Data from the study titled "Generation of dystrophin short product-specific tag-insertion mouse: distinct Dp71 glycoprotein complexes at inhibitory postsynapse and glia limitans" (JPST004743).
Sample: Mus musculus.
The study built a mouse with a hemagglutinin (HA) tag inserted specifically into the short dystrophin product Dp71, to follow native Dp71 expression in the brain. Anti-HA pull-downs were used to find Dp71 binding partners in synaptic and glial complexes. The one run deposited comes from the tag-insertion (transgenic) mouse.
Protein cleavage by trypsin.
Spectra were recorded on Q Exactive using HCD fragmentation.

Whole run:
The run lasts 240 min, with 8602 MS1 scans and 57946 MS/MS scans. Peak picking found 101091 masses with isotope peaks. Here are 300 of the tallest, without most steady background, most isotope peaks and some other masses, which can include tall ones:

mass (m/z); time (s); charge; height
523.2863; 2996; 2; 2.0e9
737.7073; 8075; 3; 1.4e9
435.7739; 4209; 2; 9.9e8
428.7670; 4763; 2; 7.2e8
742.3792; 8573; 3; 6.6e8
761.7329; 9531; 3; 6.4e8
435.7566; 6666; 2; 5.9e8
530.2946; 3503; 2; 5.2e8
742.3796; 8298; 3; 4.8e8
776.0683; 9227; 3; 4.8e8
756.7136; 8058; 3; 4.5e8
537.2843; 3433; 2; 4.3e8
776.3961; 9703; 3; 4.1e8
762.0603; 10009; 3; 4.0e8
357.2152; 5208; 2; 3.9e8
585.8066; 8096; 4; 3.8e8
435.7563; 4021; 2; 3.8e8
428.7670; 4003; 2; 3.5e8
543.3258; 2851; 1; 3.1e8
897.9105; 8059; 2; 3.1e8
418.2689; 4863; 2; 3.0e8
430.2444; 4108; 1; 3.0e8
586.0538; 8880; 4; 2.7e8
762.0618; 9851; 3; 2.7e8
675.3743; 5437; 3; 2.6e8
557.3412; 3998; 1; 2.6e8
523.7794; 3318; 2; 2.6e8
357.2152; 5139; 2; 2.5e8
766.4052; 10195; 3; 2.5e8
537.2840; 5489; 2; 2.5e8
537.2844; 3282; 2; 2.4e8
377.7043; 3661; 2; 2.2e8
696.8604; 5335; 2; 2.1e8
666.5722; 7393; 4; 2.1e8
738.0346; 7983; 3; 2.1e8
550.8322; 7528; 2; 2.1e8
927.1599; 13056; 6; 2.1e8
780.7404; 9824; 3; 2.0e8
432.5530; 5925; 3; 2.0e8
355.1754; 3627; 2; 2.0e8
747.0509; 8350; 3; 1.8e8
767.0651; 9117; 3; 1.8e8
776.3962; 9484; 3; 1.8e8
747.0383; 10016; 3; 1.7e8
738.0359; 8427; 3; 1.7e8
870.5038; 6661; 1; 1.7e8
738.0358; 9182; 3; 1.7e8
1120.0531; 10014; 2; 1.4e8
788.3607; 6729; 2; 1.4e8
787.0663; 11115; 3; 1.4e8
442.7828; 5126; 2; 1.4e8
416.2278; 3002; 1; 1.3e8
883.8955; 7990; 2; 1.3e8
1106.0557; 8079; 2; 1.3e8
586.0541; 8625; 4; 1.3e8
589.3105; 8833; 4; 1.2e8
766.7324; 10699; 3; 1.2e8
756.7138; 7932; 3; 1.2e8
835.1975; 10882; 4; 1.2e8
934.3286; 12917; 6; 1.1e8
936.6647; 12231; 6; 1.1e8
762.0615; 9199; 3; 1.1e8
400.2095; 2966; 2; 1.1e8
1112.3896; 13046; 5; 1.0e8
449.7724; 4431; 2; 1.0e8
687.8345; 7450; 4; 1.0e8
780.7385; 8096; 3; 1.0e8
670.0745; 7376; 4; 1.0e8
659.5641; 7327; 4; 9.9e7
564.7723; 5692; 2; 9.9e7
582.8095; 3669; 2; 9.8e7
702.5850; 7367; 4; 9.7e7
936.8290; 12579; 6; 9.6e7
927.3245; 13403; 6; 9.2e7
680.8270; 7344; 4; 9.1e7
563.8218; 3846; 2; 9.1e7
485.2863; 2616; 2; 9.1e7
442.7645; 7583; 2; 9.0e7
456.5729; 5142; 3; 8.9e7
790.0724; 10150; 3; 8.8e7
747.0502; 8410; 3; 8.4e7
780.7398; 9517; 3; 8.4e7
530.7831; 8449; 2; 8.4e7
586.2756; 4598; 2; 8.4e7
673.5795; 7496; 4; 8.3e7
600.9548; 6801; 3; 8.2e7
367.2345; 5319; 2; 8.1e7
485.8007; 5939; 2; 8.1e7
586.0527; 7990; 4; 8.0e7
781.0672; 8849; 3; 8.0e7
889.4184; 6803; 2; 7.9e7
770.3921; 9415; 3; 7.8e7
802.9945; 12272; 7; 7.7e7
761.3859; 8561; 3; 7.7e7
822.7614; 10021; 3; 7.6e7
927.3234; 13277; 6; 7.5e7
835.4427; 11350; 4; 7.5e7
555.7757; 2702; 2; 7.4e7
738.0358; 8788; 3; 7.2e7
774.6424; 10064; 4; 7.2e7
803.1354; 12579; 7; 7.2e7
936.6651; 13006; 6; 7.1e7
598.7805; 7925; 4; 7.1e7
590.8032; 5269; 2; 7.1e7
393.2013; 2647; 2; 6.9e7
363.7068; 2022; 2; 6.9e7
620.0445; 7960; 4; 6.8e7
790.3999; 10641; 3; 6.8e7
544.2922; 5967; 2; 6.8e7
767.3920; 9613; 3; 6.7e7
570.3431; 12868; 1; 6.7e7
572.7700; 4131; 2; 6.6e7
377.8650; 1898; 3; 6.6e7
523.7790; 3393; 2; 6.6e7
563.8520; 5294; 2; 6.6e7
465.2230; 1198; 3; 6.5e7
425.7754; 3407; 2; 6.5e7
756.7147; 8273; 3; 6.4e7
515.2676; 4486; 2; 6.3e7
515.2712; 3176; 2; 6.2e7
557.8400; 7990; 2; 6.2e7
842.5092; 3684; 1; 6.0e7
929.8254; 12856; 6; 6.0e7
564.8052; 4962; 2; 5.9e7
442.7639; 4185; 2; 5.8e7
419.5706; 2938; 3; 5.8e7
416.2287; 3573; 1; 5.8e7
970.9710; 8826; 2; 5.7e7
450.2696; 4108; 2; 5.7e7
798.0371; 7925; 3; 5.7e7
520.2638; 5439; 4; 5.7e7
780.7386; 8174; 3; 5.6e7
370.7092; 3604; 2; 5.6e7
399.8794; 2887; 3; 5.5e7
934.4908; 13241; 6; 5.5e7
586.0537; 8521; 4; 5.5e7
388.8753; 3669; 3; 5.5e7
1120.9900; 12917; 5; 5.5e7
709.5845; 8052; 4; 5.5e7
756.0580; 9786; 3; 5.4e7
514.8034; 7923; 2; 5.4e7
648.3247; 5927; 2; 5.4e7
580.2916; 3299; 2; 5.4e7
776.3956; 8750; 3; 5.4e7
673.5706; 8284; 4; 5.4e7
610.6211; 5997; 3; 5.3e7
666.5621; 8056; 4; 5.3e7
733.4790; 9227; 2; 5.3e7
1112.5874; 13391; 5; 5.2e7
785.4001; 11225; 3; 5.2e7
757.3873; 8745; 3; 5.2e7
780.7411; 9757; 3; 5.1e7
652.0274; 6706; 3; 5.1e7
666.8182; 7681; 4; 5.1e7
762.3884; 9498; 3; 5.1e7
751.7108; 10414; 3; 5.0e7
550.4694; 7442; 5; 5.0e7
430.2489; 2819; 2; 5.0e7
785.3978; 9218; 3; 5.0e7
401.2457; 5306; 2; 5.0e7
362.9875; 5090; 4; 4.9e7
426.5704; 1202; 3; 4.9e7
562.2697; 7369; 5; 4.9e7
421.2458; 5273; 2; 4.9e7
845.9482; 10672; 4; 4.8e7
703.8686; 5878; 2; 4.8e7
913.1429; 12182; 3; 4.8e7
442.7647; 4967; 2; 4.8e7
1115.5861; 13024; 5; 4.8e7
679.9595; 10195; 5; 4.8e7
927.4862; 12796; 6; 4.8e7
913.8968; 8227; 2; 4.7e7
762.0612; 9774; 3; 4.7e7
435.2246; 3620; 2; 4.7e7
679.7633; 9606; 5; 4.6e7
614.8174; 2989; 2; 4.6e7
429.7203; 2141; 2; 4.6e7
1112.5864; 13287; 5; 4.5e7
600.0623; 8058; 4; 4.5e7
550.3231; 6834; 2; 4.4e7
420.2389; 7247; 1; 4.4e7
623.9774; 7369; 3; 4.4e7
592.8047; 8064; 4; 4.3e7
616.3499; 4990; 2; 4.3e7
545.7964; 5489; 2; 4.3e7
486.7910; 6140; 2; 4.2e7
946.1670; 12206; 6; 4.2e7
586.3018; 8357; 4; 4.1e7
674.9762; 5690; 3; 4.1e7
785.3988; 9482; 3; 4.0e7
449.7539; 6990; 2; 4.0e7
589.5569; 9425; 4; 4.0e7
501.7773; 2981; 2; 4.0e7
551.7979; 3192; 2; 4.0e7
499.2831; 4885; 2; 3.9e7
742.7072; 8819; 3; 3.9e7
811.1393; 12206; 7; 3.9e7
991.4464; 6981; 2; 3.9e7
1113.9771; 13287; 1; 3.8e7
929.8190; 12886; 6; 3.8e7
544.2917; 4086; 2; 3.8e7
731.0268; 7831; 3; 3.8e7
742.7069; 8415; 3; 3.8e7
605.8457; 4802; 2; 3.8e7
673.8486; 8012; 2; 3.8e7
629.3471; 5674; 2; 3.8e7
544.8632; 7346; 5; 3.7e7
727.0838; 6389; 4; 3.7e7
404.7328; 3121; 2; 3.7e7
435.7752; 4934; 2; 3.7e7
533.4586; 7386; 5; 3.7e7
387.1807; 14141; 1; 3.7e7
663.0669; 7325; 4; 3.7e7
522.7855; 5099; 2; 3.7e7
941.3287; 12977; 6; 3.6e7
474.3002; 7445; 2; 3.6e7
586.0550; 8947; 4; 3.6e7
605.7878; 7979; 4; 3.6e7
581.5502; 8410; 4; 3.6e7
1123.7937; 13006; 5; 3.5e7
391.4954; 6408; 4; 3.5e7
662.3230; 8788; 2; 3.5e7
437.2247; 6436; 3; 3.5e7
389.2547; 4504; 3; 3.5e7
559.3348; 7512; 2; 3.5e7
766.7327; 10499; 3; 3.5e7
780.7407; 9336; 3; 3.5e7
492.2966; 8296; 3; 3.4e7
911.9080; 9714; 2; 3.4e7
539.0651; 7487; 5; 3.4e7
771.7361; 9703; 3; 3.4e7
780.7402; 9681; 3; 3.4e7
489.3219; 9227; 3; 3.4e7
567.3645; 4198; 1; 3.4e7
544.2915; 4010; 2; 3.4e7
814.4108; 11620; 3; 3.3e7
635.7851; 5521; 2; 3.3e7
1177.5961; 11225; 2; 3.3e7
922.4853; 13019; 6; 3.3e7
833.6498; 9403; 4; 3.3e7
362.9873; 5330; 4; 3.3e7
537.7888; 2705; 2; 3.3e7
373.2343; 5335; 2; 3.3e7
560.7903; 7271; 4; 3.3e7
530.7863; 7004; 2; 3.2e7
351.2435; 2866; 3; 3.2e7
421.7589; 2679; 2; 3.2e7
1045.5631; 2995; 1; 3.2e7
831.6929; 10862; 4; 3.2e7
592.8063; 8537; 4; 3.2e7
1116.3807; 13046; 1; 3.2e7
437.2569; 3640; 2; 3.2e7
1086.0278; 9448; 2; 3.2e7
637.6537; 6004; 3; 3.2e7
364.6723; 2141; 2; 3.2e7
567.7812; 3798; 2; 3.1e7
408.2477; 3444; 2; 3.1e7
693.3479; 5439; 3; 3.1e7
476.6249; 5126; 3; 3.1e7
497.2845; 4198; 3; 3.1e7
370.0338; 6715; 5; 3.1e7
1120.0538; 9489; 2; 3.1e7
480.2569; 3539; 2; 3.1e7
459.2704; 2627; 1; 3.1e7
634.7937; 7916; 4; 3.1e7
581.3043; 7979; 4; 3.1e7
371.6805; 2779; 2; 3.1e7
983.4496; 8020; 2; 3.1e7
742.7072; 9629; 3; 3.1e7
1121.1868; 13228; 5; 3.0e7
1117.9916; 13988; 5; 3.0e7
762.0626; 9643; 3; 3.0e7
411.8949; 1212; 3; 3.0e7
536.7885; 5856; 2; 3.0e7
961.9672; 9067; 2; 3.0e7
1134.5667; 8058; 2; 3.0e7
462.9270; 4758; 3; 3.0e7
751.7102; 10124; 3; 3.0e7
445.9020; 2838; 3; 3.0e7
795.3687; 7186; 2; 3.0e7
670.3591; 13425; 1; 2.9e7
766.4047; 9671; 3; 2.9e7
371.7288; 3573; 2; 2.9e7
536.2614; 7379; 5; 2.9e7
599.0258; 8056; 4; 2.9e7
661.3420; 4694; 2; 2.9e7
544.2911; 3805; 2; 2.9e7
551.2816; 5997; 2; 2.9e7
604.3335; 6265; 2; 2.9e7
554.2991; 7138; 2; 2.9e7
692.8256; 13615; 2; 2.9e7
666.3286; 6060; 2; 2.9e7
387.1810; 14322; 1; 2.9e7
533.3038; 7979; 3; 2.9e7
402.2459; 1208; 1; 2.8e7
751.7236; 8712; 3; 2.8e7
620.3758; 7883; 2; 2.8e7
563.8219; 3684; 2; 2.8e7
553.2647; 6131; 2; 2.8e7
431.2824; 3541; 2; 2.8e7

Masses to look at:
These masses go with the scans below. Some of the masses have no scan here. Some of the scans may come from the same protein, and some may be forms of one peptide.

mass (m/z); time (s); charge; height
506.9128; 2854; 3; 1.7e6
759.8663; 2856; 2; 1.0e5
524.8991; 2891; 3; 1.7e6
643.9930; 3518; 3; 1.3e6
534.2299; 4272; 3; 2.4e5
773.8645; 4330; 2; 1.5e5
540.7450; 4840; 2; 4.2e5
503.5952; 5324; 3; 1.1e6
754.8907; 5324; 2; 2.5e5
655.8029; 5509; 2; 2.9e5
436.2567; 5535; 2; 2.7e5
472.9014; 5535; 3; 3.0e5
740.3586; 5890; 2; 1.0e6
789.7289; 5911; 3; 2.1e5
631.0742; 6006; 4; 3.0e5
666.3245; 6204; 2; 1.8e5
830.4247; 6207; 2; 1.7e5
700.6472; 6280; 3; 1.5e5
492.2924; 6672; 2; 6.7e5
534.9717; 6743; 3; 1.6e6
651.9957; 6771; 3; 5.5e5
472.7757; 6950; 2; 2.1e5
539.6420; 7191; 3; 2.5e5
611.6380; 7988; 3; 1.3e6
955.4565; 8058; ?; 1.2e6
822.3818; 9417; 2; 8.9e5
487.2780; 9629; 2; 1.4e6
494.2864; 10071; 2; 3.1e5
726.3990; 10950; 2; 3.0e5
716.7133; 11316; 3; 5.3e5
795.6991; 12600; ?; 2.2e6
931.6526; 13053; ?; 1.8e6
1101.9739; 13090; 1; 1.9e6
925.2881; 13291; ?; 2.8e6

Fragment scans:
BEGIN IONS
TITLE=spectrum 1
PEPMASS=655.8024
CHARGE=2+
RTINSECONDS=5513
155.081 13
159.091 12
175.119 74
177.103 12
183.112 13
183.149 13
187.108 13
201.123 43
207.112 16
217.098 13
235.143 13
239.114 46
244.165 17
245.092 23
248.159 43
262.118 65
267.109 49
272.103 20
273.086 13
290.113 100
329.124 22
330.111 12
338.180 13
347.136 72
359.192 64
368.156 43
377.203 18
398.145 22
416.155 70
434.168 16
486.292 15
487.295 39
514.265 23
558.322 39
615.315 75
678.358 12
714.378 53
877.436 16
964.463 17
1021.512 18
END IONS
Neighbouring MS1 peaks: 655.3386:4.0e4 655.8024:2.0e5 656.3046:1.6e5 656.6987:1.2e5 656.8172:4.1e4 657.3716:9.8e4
Likeliest peptide: [Formyl]-NFGSYVTHETK (good, 85%)
Source protein: Dynein light chain 2, cytoplasmic (Dynll2, Q9D0M5) (or a close relative)
Assignments:
248.16 → y2
377.20 → y3
514.27 → y4
615.32 → y5
714.38 → y6
877.44 → y7
964.46 → y8
1021.51 → y9
290.11 → b2
347.14 → b3
434.17 → b4
359.19 → y3-H2O
272.10 → b2-H2O
273.09 → b2-NH3
329.12 → b3-H2O
330.11 → b3-NH3
416.16 → b4-H2O
262.12 → a2
183.11 → internal VT-H2O
201.12 → internal VT
239.11 → internal TH
267.11 → internal HE
338.18 → internal VTH
368.16 → internal THE

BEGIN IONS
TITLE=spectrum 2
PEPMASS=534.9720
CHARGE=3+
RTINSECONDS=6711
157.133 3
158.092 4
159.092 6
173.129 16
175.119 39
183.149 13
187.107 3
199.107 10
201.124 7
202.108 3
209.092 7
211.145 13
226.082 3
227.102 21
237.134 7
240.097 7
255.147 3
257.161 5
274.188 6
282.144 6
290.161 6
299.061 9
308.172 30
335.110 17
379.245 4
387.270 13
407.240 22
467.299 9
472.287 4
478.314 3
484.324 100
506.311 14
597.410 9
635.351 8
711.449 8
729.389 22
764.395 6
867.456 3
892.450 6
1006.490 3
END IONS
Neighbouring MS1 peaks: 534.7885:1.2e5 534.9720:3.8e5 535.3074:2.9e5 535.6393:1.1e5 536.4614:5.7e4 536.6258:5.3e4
Likeliest peptide: GIHVVEEQNLPLVR (firm, 99%)
Source protein: TP53-binding protein 1 (Tp53bp1, P70399)
Assignments:
175.12 → y1
274.19 → y2
387.27 → y3
484.32 → y4
597.41 → y5
711.45 → y6
308.17 → b3
407.24 → b4
506.31 → b5
635.35 → b6
764.40 → b7
892.45 → b8
1006.49 → b9
158.09 → y1-NH3
257.16 → y2-NH3
467.30 → y4-NH3
290.16 → b3-H2O
379.25 → a4
478.31 → a5
183.15 → internal LP-CO
211.15 → internal LP
237.13 → internal HV

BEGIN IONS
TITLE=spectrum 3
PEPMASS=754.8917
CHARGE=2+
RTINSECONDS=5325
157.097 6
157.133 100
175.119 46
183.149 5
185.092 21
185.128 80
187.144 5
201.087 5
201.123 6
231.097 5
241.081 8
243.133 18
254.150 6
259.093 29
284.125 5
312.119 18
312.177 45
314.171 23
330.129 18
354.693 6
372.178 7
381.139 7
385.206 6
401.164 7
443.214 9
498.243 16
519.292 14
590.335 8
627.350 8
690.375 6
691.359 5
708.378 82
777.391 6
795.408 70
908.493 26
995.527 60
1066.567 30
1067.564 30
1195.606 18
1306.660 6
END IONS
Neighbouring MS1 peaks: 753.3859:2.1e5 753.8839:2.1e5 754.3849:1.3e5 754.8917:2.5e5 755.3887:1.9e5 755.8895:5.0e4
Likeliest peptide: ALEEASLSPLGEHR (firm, 99%)
Source protein: Connector enhancer of kinase suppressor of ras 2 (Cnksr2, Q80YA9)
Assignments:
175.12 → y1
312.18 → y2
498.24 → y4
708.38 → y6
795.41 → y7
908.49 → y8
995.53 → y9
1066.57 → y10
1195.61 → y11
185.13 → b2
314.17 → b3
443.21 → b4
690.38 → y6-H2O
691.36 → y6-NH3
157.13 → a2
157.10 → internal SP-CO
185.09 → internal SP
201.09 → internal EA
201.12 → internal SL
231.10 → internal EE-CO
241.08 → internal EE-H2O
243.13 → internal LE
259.09 → internal EE
312.12 → internal EEA-H2O
330.13 → internal EEA
372.18 → internal LEE
385.21 → internal SLSP
1067.56 → y10 13C

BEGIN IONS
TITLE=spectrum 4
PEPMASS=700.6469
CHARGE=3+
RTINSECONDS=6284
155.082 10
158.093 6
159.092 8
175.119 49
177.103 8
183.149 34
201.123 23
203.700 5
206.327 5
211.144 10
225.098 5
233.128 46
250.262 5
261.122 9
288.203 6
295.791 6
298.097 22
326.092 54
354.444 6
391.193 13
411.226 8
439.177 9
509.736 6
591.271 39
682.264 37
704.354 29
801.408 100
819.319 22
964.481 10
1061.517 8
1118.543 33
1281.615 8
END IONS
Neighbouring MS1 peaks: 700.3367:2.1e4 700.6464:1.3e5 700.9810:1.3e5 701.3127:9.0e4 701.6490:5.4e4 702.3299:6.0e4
Likeliest peptide: [Formyl]-C[Carbamidomethyl]HLQDHYGPYPLAESER (good, 90%)
Source protein: Connector enhancer of kinase suppressor of ras 2 (Cnksr2, Q80YA9)
Assignments:
175.12 → y1
391.19 → y3
591.27 → y5
704.35 → y6
801.41 → y7
964.48 → y8
1061.52 → y9
1118.54 → y10
1281.62 → y11
326.09 → b2
439.18 → b3
682.26 → b5
819.32 → b6
158.09 → y1-NH3
298.10 → a2
155.08 → internal GP
183.15 → internal PL-CO
211.14 → internal PL
233.13 → internal PY-CO
261.12 → internal PY
411.23 → internal PLAE

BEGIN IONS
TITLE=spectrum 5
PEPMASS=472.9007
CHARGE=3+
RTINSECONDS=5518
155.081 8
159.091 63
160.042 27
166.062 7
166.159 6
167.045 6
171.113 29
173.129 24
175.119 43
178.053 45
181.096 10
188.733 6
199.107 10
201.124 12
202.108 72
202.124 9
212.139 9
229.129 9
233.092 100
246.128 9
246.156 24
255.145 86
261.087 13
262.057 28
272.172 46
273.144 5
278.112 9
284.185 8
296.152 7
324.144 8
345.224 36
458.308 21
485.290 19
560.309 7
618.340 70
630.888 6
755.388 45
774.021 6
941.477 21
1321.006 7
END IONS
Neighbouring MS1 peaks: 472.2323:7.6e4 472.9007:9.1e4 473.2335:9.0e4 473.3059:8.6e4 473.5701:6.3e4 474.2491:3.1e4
Likeliest peptide: YNPTWHC[Carbamidomethyl]IVGR[Methyl] (fair, 75%)
Source protein: Dynein light chain 2, cytoplasmic (Dynll2, Q9D0M5) (or a close relative), if the peptide is right
Assignments:
246.16 → y2
345.22 → y3
458.31 → y4
618.34 → y5
941.48 → y7
278.11 → b2
229.13 → y2-NH3
261.09 → b2-NH3
159.09 → immonium W

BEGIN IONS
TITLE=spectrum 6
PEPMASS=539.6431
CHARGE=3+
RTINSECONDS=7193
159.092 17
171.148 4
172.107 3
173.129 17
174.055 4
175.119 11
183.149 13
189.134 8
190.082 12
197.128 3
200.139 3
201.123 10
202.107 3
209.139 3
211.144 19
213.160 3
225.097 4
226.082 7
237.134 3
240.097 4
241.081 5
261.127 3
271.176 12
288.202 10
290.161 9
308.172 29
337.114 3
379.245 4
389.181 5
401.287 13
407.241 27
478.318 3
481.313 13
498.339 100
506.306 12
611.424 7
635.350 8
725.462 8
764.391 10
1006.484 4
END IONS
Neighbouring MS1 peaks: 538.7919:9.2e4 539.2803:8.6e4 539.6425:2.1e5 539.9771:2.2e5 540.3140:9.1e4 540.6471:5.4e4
Against scan 2, the neutral mass is about 14.01 Da heavier. Shared peaks include scan 2's b3, b4, b5, b6, b7 and b9. Moved by the same mass: scan 2's y1 to 189.13, y2 to 288.20, y3 to 401.29, y4 to 498.34, y5 to 611.42.
Likeliest peptide: GIHVVEEQNLPLVR[Methyl] (good, 90%)
Source protein: TP53-binding protein 1 (Tp53bp1, P70399)
Assignments:
189.13 → y1
288.20 → y2
401.29 → y3
498.34 → y4
611.42 → y5
725.46 → y6
308.17 → b3
407.24 → b4
506.31 → b5
635.35 → b6
764.39 → b7
1006.48 → b9
172.11 → y1-NH3
271.18 → y2-NH3
481.31 → y4-NH3
290.16 → b3-H2O
379.25 → a4
183.15 → internal LP-CO
209.14 → internal HV-CO
211.14 → internal LP
213.16 → internal LV
237.13 → internal HV

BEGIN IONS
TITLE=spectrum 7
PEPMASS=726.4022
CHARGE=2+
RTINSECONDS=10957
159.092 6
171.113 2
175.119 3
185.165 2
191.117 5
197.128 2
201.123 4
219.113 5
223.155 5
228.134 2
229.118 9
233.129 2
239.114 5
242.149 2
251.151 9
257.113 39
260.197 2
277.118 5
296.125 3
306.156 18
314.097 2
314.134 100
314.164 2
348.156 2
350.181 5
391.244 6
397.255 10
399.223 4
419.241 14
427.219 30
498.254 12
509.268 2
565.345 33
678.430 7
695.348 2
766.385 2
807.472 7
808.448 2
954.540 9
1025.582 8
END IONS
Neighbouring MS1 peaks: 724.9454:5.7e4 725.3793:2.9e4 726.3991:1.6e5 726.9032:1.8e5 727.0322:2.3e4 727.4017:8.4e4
Likeliest peptide: [Formyl]-DLGLAFEIPAHIK (good, 85%)
Source protein: ATP-dependent RNA helicase DDX1 (Ddx1, Q91VR5)
Assignments:
260.20 → y2
397.26 → y3
565.35 → y5
678.43 → y6
807.47 → y7
954.54 → y8
1025.58 → y9
257.11 → b2
314.13 → b3
427.22 → b4
498.25 → b5
296.13 → b3-H2O
229.12 → a2
399.22 → a4
171.11 → internal LG
191.12 → internal AF-CO
219.11 → internal AF
223.16 → internal HI-CO
242.15 → internal GLA
251.15 → internal HI
277.12 → internal FE
306.16 → internal PAH
348.16 → internal AFE
419.24 → internal IPAH

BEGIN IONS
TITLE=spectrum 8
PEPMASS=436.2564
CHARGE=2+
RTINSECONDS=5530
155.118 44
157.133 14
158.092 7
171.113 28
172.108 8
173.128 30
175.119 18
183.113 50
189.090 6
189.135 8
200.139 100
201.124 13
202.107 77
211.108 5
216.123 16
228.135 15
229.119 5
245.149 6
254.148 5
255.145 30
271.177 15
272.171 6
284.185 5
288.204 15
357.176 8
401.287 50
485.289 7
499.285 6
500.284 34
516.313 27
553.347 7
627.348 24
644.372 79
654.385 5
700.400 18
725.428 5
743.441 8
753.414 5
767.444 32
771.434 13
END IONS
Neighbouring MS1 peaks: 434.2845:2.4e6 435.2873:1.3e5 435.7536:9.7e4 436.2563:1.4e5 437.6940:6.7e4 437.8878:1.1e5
Likeliest peptide: NLQDLVR[Methyl] (good, 85%)
Source protein: AP-3 complex subunit delta-1 (Ap3d1, O54774)
Assignments:
189.14 → y1
288.20 → y2
401.29 → y3
516.31 → y4
644.37 → y5
228.14 → b2
172.11 → y1-NH3
271.18 → y2-NH3
499.29 → y4-NH3
627.35 → y5-NH3
211.11 → b2-NH3
200.14 → a2
201.12 → internal DL-CO
229.12 → internal DL
357.18 → internal LQD

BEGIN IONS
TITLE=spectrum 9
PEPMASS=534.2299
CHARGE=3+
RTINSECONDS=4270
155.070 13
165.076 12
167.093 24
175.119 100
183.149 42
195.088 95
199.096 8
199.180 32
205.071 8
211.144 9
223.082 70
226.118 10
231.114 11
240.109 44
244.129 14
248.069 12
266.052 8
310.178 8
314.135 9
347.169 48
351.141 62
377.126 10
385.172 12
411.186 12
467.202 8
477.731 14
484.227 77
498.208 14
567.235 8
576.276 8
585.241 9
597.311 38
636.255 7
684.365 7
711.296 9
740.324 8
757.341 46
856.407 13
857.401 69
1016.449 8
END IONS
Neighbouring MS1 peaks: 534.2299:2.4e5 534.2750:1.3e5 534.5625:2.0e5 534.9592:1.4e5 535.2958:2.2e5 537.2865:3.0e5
Likeliest peptide: [Formyl]-GHQFSC[Carbamidomethyl]VC[Carbamidomethyl]LHGDR (good, 85%)
Source protein: ATP-dependent RNA helicase DDX1 (Ddx1, Q91VR5)
Assignments:
175.12 → y1
347.17 → y3
484.23 → y4
597.31 → y5
757.34 → y6
856.41 → y7
1016.45 → y8
223.08 → b2
351.14 → b3
498.21 → b4
585.24 → b5
467.20 → y4-NH3
205.07 → b2-H2O
567.24 → b5-H2O
195.09 → a2
248.07 → internal SC[Carbamidomethyl]

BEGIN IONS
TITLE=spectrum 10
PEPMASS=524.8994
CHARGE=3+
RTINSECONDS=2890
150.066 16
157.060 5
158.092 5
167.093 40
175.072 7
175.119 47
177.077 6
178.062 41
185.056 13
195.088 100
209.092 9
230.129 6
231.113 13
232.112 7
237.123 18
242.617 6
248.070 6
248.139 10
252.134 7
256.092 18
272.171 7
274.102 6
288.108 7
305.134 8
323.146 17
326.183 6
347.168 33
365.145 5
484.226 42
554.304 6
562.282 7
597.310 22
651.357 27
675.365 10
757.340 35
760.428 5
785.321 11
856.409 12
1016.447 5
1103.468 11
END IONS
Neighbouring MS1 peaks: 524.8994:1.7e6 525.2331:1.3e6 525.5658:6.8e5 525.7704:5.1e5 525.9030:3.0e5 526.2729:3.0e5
Against scan 9, this peptide measures about 27.99 Da lighter. Recurring here: scan 9's y1, y3, y4, y5, y6, y7 and y8. Moved by the same mass: that scan's b2 to 195.09, b3 to 323.15.
Likeliest peptide: GHQFSC[Carbamidomethyl]VC[Carbamidomethyl]LHGDR (firm, 99%)
Source protein: ATP-dependent RNA helicase DDX1 (Ddx1, Q91VR5)
Assignments:
175.12 → y1
347.17 → y3
484.23 → y4
242.62 → y4²⁺
597.31 → y5
757.34 → y6
856.41 → y7
1016.45 → y8
1103.47 → y9
195.09 → b2
323.15 → b3
158.09 → y1-NH3
177.08 → b2-H2O
305.13 → b3-H2O
167.09 → a2
248.07 → internal SC[Carbamidomethyl]

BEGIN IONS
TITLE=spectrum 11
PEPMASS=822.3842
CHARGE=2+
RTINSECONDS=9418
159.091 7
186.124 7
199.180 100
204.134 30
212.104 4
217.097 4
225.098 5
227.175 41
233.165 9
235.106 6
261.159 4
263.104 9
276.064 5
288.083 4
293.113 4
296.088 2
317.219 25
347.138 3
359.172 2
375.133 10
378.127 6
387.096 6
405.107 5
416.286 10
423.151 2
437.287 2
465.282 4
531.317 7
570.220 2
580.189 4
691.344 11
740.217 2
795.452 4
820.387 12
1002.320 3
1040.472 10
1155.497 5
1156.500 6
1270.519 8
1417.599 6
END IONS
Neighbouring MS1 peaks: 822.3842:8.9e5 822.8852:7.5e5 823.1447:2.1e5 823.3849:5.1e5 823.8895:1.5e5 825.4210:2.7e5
Likeliest peptide: LLFDDGYEC[Carbamidomethyl]DVLGK (firm, 99%)
Source protein: TP53-binding protein 1 (Tp53bp1, P70399)
Assignments:
204.13 → y2
317.22 → y3
416.29 → y4
531.32 → y5
691.34 → y6
820.39 → y7
1040.47 → y9
1155.50 → y10
1270.52 → y11
1417.60 → y12
227.18 → b2
186.12 → y2-H2O
199.18 → a2
233.17 → internal LF-CO
235.11 → internal FD-CO
261.16 → internal LF
263.10 → internal FD
276.06 → internal C[Carbamidomethyl]D
288.08 → internal DDG
293.11 → internal YE
375.13 → internal C[Carbamidomethyl]DV
378.13 → internal FDD
387.10 → internal EC[Carbamidomethyl]D-H2O
405.11 → internal EC[Carbamidomethyl]D
1156.50 → y10 13C

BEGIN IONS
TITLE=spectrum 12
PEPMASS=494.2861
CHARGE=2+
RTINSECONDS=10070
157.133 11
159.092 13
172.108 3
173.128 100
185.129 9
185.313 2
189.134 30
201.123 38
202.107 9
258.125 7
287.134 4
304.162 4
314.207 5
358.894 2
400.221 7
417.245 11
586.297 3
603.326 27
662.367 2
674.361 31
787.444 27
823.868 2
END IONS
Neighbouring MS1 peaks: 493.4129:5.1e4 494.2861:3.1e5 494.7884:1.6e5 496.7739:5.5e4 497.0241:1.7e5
Likeliest peptide: SLLAWLDR[Methyl] (good, 85%)
Source protein: Connector enhancer of kinase suppressor of ras 2 (Cnksr2, Q80YA9)
Assignments:
189.13 → y1
304.16 → y2
417.25 → y3
603.33 → y4
674.36 → y5
787.44 → y6
201.12 → b2
314.21 → b3
172.11 → y1-NH3
287.13 → y2-NH3
400.22 → y3-NH3
586.30 → y4-NH3
173.13 → a2
157.13 → internal LA-CO
185.13 → internal LA
258.13 → internal AW
159.09 → immonium W

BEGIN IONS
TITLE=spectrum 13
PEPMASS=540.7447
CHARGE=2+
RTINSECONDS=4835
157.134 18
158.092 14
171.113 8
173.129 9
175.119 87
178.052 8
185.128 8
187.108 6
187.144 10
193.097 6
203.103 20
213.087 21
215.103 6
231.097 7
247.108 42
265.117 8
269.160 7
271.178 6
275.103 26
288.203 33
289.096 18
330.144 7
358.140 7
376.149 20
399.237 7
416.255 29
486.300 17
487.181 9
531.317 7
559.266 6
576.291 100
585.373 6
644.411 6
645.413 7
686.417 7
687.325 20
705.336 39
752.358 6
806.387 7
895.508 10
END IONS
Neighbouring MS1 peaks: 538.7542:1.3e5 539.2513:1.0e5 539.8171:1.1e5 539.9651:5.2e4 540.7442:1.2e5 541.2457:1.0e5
Likeliest peptide: [Gln->pyro-Glu]-QYTEC[Carbamidomethyl]QLR (firm, 99%)
Source protein: TP53-binding protein 1 (Tp53bp1, P70399)
Assignments:
175.12 → y1
288.20 → y2
576.29 → y4
705.34 → y5
806.39 → y6
275.10 → b2
376.15 → b3
158.09 → y1-NH3
271.18 → y2-NH3
399.24 → y3-NH3
559.27 → y4-NH3
687.33 → y5-H2O
358.14 → b3-H2O
487.18 → b4-H2O
247.11 → a2
203.10 → internal TE-CO
213.09 → internal TE-H2O
231.10 → internal TE
265.12 → internal YT
289.10 → internal C[Carbamidomethyl]Q

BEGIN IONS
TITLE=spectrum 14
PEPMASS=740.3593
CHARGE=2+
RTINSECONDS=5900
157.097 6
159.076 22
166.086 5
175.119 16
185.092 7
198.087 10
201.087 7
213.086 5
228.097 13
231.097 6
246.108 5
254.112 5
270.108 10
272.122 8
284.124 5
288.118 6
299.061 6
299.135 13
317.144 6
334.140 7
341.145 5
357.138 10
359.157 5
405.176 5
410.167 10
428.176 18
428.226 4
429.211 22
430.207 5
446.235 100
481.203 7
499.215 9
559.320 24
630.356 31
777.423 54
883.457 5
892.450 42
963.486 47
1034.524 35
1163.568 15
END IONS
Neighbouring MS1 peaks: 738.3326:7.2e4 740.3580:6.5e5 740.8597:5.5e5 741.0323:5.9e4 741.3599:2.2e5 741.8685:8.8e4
Likeliest peptide: ASGTEAADFALPSSR (firm, 99%)
Source protein: TP53-binding protein 1 (Tp53bp1, P70399)
Assignments:
175.12 → y1
446.24 → y4
559.32 → y5
630.36 → y6
777.42 → y7
892.45 → y8
963.49 → y9
1034.52 → y10
1163.57 → y11
159.08 → b2
317.14 → b4
428.23 → y4-H2O
429.21 → y4-NH3
198.09 → b3-H2O
299.14 → b4-H2O
428.18 → b5-H2O
499.22 → b6-H2O
157.10 → internal PS-CO
185.09 → internal PS
201.09 → internal EA
213.09 → internal TE-H2O
228.10 → internal SGT-H2O
231.10 → internal TE
246.11 → internal SGT
254.11 → internal EAA-H2O
270.11 → internal GTE-H2O
272.12 → internal EAA
288.12 → internal GTE
334.14 → internal ADF
359.16 → internal GTEA
405.18 → internal AADF

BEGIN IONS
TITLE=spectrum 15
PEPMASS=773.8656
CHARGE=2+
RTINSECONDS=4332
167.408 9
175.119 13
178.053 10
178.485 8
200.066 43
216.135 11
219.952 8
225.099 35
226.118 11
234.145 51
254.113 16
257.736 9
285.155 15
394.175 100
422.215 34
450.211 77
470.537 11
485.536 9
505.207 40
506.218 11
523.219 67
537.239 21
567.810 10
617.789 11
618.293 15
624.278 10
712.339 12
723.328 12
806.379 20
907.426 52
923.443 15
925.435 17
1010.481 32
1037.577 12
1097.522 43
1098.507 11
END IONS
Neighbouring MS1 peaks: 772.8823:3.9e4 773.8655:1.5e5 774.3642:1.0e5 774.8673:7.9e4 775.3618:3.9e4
Likeliest peptide: [Formyl]-GGGLHSSSLTVEC[Carbamidomethyl]SK (good, 90%)
Source protein: TP53-binding protein 1 (Tp53bp1, P70399)
Assignments:
234.15 → y2
394.18 → y3
523.22 → y4
723.33 → y6
923.44 → y8
1010.48 → y9
1097.52 → y10
617.79 → y11²⁺
200.07 → b3
450.21 → b5
537.24 → b6
624.28 → b7
925.44 → b10
216.14 → y2-H2O
505.21 → y4-H2O
806.38 → b9-H2O
907.43 → b10-H2O
422.22 → a5
225.10 → internal HS
618.29 → y11²⁺ 13C

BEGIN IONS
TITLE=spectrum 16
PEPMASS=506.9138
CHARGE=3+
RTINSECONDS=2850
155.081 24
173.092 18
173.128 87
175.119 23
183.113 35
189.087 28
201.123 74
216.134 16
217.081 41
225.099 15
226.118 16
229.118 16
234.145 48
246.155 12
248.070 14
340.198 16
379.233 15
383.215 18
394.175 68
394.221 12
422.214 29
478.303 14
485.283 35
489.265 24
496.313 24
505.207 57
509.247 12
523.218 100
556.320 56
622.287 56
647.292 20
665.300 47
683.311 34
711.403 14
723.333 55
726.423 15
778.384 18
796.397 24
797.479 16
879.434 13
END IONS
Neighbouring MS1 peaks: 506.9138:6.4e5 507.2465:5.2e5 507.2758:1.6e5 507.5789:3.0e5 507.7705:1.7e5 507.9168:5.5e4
Compared with scan 15, the neutral mass is about 28.00 Da lighter. The peaks in common include that scan's y2, y3, y4 and y6. Shifted by that mass: that scan's b5 to 422.21, b6 to 509.25.
Likeliest peptide: GGGLHSSSLTVEC[Carbamidomethyl]SK (firm, 99%)
Source protein: TP53-binding protein 1 (Tp53bp1, P70399)
Assignments:
234.15 → y2
394.18 → y3
523.22 → y4
622.29 → y5
723.33 → y6
422.21 → b5
509.25 → b6
683.31 → b8
796.40 → b9
216.13 → y2-H2O
505.21 → y4-H2O
665.30 → b8-H2O
778.38 → b9-H2O
879.43 → b10-H2O
394.22 → a5
173.13 → internal SL-CO
183.11 → internal SL-H2O
201.12 → internal SL
225.10 → internal HS
229.12 → internal VE
248.07 → internal C[Carbamidomethyl]S

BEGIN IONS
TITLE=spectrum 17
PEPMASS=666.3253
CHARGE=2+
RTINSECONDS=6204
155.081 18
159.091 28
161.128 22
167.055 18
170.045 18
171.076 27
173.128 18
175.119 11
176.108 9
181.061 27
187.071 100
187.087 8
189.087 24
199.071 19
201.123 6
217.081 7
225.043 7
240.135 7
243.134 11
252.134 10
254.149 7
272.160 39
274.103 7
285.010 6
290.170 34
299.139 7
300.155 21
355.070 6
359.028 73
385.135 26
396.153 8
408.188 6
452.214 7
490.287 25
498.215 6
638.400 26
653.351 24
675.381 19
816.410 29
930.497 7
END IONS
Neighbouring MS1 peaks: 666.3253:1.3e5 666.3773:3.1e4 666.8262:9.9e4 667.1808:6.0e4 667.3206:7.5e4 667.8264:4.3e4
Likeliest peptide: ESGELYYSIEK[Methyl] (tentative, 60%) / ESGELYYSIE[Methyl]K (speculative, 30%)
The peaks do not settle the modification site.
Source protein: TP53-binding protein 1 (Tp53bp1, P70399)
Assignments for the leading candidate:
161.13 → y1
290.17 → y2
490.29 → y4
653.35 → y5
816.41 → y6
217.08 → b2
274.10 → b3
272.16 → y2-H2O
199.07 → b2-H2O
385.14 → b4-H2O
498.22 → b5-H2O
189.09 → a2
300.16 → internal GEL

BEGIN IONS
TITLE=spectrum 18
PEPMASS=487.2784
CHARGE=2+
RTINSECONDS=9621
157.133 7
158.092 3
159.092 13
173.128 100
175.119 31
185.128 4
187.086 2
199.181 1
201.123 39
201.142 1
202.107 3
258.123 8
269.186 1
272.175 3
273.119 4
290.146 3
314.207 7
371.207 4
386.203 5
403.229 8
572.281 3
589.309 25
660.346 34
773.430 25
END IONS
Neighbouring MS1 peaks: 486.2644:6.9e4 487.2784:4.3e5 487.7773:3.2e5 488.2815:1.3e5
Relative to scan 12, this peptide measures about 14.02 Da lighter. Shared peaks include that scan's b2 and b3. Shifted by that mass: that scan's y1 to 175.12, y2 to 290.15, y3 to 403.23, y4 to 589.31, y5 to 660.35.
Likeliest peptide: SLLAWLDR (firm, 99%)
Source protein: Connector enhancer of kinase suppressor of ras 2 (Cnksr2, Q80YA9)
Assignments:
175.12 → y1
290.15 → y2
403.23 → y3
589.31 → y4
660.35 → y5
773.43 → y6
201.12 → b2
314.21 → b3
158.09 → y1-NH3
273.12 → y2-NH3
386.20 → y3-NH3
572.28 → y4-NH3
173.13 → a2
157.13 → internal LA-CO
185.13 → internal LA
258.12 → internal AW
371.21 → internal LAW
159.09 → immonium W

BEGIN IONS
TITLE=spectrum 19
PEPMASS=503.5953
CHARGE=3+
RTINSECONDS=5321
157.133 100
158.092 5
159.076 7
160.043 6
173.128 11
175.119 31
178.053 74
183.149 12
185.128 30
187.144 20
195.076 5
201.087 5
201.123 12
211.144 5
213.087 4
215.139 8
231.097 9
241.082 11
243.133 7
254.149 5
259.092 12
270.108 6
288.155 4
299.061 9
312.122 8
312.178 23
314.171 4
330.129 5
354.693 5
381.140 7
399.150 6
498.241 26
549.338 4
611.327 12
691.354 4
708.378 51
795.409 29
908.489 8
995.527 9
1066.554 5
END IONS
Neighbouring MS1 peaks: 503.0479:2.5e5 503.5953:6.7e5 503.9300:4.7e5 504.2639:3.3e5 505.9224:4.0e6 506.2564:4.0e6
Same neutral mass as scan 3, at another charge and at about the same time. Shared peaks include that scan's y1, y2, y4, y6, y7, y8, y9 and y10.
Likeliest peptide: ALEEASLSPLGEHR (firm, 99%)
Source protein: Connector enhancer of kinase suppressor of ras 2 (Cnksr2, Q80YA9)
Assignments:
175.12 → y1
312.18 → y2
498.24 → y4
611.33 → y5
708.38 → y6
354.69 → y6²⁺
795.41 → y7
908.49 → y8
995.53 → y9
1066.55 → y10
185.13 → b2
314.17 → b3
158.09 → y1-NH3
691.35 → y6-NH3
157.13 → a2
159.08 → internal AS
173.13 → internal SL-CO
183.15 → internal PL-CO
201.09 → internal EA
201.12 → internal SL
211.14 → internal PL
215.14 → internal LE-CO
231.10 → internal EE-CO
241.08 → internal EE-H2O
243.13 → internal LE
259.09 → internal EE
288.16 → internal SLS
330.13 → internal EEA

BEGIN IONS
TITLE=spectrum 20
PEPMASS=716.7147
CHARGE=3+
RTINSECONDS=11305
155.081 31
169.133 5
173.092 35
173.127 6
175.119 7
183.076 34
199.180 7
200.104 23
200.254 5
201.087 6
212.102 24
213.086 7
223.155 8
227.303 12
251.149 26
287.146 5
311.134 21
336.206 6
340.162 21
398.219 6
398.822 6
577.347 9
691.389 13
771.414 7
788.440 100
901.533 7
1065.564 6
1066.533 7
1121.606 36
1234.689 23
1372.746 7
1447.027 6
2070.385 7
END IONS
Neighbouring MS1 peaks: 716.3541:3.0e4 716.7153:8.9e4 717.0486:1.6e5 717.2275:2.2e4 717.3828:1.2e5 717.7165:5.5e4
Likeliest peptide: EAQTSFLHLGYLPNQLFR[Methyl] (speculative, 30%)
Source protein: ATP-dependent RNA helicase DDX1 (Ddx1, Q91VR5), if the peptide is right
Assignments:
336.21 → y2
577.35 → y4
691.39 → y5
788.44 → y6
901.53 → y7
1121.61 → y9
1234.69 → y10
201.09 → b2
771.41 → y6-NH3
183.08 → b2-H2O
311.13 → b3-H2O
1066.53 → b10-H2O
173.09 → a2
200.10 → internal AQ
212.10 → internal PN
223.16 → internal LH-CO
251.15 → internal LH
340.16 → internal PNQ
398.22 → internal FLH

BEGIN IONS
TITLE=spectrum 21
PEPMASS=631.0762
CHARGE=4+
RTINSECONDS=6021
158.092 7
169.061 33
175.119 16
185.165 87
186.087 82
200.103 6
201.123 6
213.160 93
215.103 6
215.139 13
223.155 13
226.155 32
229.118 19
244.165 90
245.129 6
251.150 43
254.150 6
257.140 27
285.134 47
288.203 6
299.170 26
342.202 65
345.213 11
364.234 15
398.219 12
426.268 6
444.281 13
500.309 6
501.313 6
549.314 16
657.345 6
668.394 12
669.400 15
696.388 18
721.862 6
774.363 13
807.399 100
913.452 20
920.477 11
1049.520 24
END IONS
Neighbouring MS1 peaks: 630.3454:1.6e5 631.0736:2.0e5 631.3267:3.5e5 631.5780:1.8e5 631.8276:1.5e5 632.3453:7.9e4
Likeliest peptide: ANLLHFPSAQEEDKERPDVTPK (good, 90%)
Source protein: TP53-binding protein 1 (Tp53bp1, P70399)
Assignments:
244.17 → y2
345.21 → y3
444.28 → y4
657.35 → y11²⁺
721.86 → y12²⁺
913.45 → y16²⁺
186.09 → b2
299.17 → b3
549.31 → b5
696.39 → b6
226.16 → y2-H2O
426.27 → y4-H2O
398.22 → y7-NH3²⁺
169.06 → b2-NH3
158.09 → a2
364.23 → internal LLH

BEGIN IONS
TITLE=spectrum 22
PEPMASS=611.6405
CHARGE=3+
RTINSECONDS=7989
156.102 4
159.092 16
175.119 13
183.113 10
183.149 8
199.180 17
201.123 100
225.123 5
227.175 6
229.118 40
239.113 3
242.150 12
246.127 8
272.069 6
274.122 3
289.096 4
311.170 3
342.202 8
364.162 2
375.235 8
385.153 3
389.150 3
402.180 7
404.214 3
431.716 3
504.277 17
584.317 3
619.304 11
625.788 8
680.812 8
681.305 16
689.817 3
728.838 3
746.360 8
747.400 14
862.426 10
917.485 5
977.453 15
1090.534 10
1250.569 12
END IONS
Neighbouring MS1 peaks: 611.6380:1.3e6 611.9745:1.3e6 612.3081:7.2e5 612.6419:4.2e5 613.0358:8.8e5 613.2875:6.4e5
Likeliest peptide: DLILQC[Carbamidomethyl]LDDKDESIR (firm, 99%)
Source protein: AP-3 complex subunit delta-1 (Ap3d1, O54774)
Assignments:
175.12 → y1
375.24 → y3
504.28 → y4
619.30 → y5
747.40 → y6
862.43 → y7
431.72 → y7²⁺
977.45 → y8
1090.53 → y9
1250.57 → y10
625.79 → y10²⁺
689.82 → y11²⁺
746.36 → y12²⁺
229.12 → b2
342.20 → b3
680.81 → y11-H2O²⁺
681.31 → y11-NH3²⁺
201.12 → a2
199.18 → internal LI-CO
227.18 → internal LI
242.15 → internal LQ
246.13 → internal C[Carbamidomethyl]L-CO
274.12 → internal C[Carbamidomethyl]L
289.10 → internal QC[Carbamidomethyl]
389.15 → internal C[Carbamidomethyl]LD
402.18 → internal LQC[Carbamidomethyl]

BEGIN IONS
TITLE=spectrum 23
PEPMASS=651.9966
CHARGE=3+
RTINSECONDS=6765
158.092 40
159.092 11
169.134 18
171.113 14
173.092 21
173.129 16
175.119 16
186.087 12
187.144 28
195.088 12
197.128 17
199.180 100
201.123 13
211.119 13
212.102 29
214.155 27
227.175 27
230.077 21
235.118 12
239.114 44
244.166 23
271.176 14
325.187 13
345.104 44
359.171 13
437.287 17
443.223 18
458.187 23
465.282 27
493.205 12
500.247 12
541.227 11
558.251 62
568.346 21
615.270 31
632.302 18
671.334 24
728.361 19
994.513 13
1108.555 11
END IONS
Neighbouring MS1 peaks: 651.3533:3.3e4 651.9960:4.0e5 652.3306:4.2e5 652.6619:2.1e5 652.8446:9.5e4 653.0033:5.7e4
Likeliest peptide: none found

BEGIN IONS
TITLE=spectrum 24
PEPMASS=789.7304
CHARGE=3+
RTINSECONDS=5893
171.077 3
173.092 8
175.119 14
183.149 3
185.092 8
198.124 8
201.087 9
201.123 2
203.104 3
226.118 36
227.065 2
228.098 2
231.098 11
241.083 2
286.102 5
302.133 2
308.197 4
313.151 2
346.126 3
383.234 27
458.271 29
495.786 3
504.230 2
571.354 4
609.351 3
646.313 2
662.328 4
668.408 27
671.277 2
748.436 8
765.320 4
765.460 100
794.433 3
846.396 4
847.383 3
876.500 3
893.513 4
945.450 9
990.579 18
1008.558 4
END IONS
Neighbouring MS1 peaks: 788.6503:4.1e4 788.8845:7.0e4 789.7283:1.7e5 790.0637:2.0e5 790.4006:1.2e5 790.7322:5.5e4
Likeliest peptide: AETTEKDAVTEDSPQPPLPSVR (firm, 99%)
Source protein: TP53-binding protein 1 (Tp53bp1, P70399)
Assignments:
175.12 → y1
458.27 → y4
571.35 → y5
668.41 → y6
765.46 → y7
383.23 → y7²⁺
893.51 → y8
990.58 → y9
495.79 → y9²⁺
201.09 → b2
302.13 → b3
945.45 → b9
748.44 → y7-NH3
876.50 → y8-NH3
173.09 → a2
185.09 → internal SP
198.12 → internal PQ-CO
201.12 → internal VT
203.10 → internal TT
226.12 → internal PQ
231.10 → internal ET
308.20 → internal PPL
313.15 → internal SPQ
346.13 → internal TED

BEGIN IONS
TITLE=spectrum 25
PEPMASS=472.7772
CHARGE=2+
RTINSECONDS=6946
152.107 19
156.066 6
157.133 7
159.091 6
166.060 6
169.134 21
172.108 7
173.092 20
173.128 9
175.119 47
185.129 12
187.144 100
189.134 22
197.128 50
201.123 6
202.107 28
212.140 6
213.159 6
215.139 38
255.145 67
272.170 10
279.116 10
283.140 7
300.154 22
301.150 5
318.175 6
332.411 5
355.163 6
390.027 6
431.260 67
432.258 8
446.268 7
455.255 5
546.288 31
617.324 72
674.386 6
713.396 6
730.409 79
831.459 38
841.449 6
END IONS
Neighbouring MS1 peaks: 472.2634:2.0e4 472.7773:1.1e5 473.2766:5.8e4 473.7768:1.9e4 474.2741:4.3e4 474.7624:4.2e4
Likeliest peptide: LTLADIER[Methyl] (tentative, 60%) / LTLADIE[Methyl]R (speculative, 30%)
The peaks do not settle the modification site.
Source protein: Electrogenic aspartate/glutamate antiporter SLC25A12, mitochondrial (Slc25a12, Q8BH59)
Assignments for the leading candidate:
189.13 → y1
318.18 → y2
431.26 → y3
546.29 → y4
617.32 → y5
730.41 → y6
831.46 → y7
215.14 → b2
172.11 → y1-NH3
301.15 → y2-NH3
197.13 → b2-H2O
187.14 → a2
157.13 → internal LA-CO
185.13 → internal LA
300.15 → internal LAD

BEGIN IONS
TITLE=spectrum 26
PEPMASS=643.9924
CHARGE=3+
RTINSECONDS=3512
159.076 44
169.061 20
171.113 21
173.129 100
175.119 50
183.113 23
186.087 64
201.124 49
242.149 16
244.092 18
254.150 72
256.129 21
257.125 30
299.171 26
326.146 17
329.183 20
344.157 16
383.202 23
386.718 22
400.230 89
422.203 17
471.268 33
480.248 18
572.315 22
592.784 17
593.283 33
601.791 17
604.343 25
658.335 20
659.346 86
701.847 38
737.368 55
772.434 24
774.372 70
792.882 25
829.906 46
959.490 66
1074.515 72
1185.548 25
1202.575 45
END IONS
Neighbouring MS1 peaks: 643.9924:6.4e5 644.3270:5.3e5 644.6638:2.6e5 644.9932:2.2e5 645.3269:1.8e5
Likeliest peptide: KE[Methyl]SGELYYSIEKEGQR (speculative, 20%) / K[Methyl]ESGELYYSIEKEGQR (speculative, 10%)
The peaks do not settle the modification site.
Source protein: TP53-binding protein 1 (Tp53bp1, P70399), if the peptide is right
Assignments for the leading candidate:
175.12 → y1
829.91 → y14²⁺
658.34 → b6
592.78 → b10²⁺
254.15 → b2-H2O

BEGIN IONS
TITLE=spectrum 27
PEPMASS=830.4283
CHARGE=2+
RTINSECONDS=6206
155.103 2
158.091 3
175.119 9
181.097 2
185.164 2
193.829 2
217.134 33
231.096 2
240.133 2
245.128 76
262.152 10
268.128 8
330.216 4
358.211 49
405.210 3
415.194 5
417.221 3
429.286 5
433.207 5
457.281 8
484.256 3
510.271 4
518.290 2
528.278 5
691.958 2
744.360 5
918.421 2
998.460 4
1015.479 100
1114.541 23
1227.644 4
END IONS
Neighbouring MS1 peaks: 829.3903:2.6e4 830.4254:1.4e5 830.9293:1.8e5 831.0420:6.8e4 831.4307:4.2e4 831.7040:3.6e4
Likeliest peptide: STPFIVPSSPTEQGGR (good, 90%)
Source protein: TP53-binding protein 1 (Tp53bp1, P70399)
Assignments:
175.12 → y1
417.22 → y4
744.36 → y7
918.42 → y9
1015.48 → y10
1114.54 → y11
1227.64 → y12
433.21 → b4
158.09 → y1-NH3
998.46 → y10-NH3
268.13 → b3-H2O
415.19 → b4-H2O
528.28 → b5-H2O
405.21 → a4
217.13 → internal PF-CO
231.10 → internal TE
245.13 → internal PF
358.21 → internal PFI
457.28 → internal PFIV

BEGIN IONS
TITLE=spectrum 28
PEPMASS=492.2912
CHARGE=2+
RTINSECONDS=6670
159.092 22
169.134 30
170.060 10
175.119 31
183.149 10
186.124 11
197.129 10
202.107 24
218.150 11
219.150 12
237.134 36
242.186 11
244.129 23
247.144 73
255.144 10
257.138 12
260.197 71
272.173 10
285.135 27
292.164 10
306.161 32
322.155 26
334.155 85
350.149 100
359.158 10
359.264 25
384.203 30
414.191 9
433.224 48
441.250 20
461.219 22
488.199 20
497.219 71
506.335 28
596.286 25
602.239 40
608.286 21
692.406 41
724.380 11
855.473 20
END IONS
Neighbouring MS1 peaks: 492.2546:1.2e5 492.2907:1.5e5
Likeliest peptide: KYWFVLK (firm, 99%)
Source protein: Connector enhancer of kinase suppressor of ras 2 (Cnksr2, Q80YA9)
Assignments:
260.20 → y2
359.26 → y3
506.34 → y4
692.41 → y5
855.47 → y6
292.16 → b2
724.38 → b5
242.19 → y2-H2O
461.22 → b3-NH3
608.29 → b4-NH3
433.22 → internal WFV
497.22 → internal YWF
596.29 → internal YWFV
159.09 → immonium W

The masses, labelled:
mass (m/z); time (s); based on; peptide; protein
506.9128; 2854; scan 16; GGGLHSSSLTVEC[Carbamidomethyl]SK; Tp53bp1
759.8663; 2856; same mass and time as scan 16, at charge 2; GGGLHSSSLTVEC[Carbamidomethyl]SK; Tp53bp1
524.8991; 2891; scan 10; GHQFSC[Carbamidomethyl]VC[Carbamidomethyl]LHGDR; Ddx1
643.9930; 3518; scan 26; KE[Methyl]SGELYYSIEKEGQR (only a guess); Tp53bp1, if the peptide is right
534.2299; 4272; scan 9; [Formyl]-GHQFSC[Carbamidomethyl]VC[Carbamidomethyl]LHGDR; Ddx1
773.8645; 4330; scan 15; [Formyl]-GGGLHSSSLTVEC[Carbamidomethyl]SK; Tp53bp1
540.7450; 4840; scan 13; [Gln->pyro-Glu]-QYTEC[Carbamidomethyl]QLR; Tp53bp1
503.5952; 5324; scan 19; ALEEASLSPLGEHR; Cnksr2
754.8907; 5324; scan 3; ALEEASLSPLGEHR; Cnksr2
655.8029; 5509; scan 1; [Formyl]-NFGSYVTHETK; Dynll2 (or a close relative)
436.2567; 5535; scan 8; NLQDLVR[Methyl]; Ap3d1
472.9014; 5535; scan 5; YNPTWHC[Carbamidomethyl]IVGR[Methyl] (uncertain); Dynll2 (or a close relative), if the peptide is right
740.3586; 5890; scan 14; ASGTEAADFALPSSR; Tp53bp1
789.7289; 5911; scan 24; AETTEKDAVTEDSPQPPLPSVR; Tp53bp1
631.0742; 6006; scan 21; ANLLHFPSAQEEDKERPDVTPK; Tp53bp1
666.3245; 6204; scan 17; ESGELYYSIEK[Methyl] (site uncertain); Tp53bp1
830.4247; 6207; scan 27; STPFIVPSSPTEQGGR; Tp53bp1
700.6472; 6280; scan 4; [Formyl]-C[Carbamidomethyl]HLQDHYGPYPLAESER; Cnksr2
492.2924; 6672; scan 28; KYWFVLK; Cnksr2
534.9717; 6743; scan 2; GIHVVEEQNLPLVR; Tp53bp1
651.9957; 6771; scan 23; unknown; -
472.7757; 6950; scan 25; LTLADIER[Methyl] (site uncertain); Slc25a12
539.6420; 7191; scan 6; GIHVVEEQNLPLVR[Methyl]; Tp53bp1
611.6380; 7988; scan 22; DLILQC[Carbamidomethyl]LDDKDESIR; Ap3d1
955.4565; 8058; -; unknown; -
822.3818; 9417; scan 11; LLFDDGYEC[Carbamidomethyl]DVLGK; Tp53bp1
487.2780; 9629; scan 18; SLLAWLDR; Cnksr2
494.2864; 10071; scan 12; SLLAWLDR[Methyl]; Cnksr2
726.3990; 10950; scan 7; [Formyl]-DLGLAFEIPAHIK; Ddx1
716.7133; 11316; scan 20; EAQTSFLHLGYLPNQLFR[Methyl] (only a guess); Ddx1, if the peptide is right
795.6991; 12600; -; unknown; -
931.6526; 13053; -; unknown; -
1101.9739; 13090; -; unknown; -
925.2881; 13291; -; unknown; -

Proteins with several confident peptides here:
- Scans 2, 6, 11, 13, 14, 15, 16, 17, 21, 24 and 27: 9 peptides of TP53-binding protein 1 (Tp53bp1, P70399). These scans cover residues 248-261, 374-389, 477-491, 810-831, 1050-1071, 1338-1352, 1514-1527, 1561-1571 and 1771-1778 of its 1969 residues. Scan 26 may belong here too.
- Scans 3, 4, 12, 18, 19 and 28: 4 peptides of Connector enhancer of kinase suppressor of ras 2 (Cnksr2, Q80YA9). These scans cover residues 137-144, 593-599, 815-831 and 913-926 of its 1032 residues.
- Scans 7, 9 and 10: 2 peptides of ATP-dependent RNA helicase DDX1 (Ddx1, Q91VR5). These scans cover residues 211-223 and 537-549 of its 740 residues. Scan 20 may belong here too.
- Scans 8 and 22: 2 peptides of AP-3 complex subunit delta-1 (Ap3d1, O54774). These scans cover residues 17-23 and 343-357 of its 1199 residues.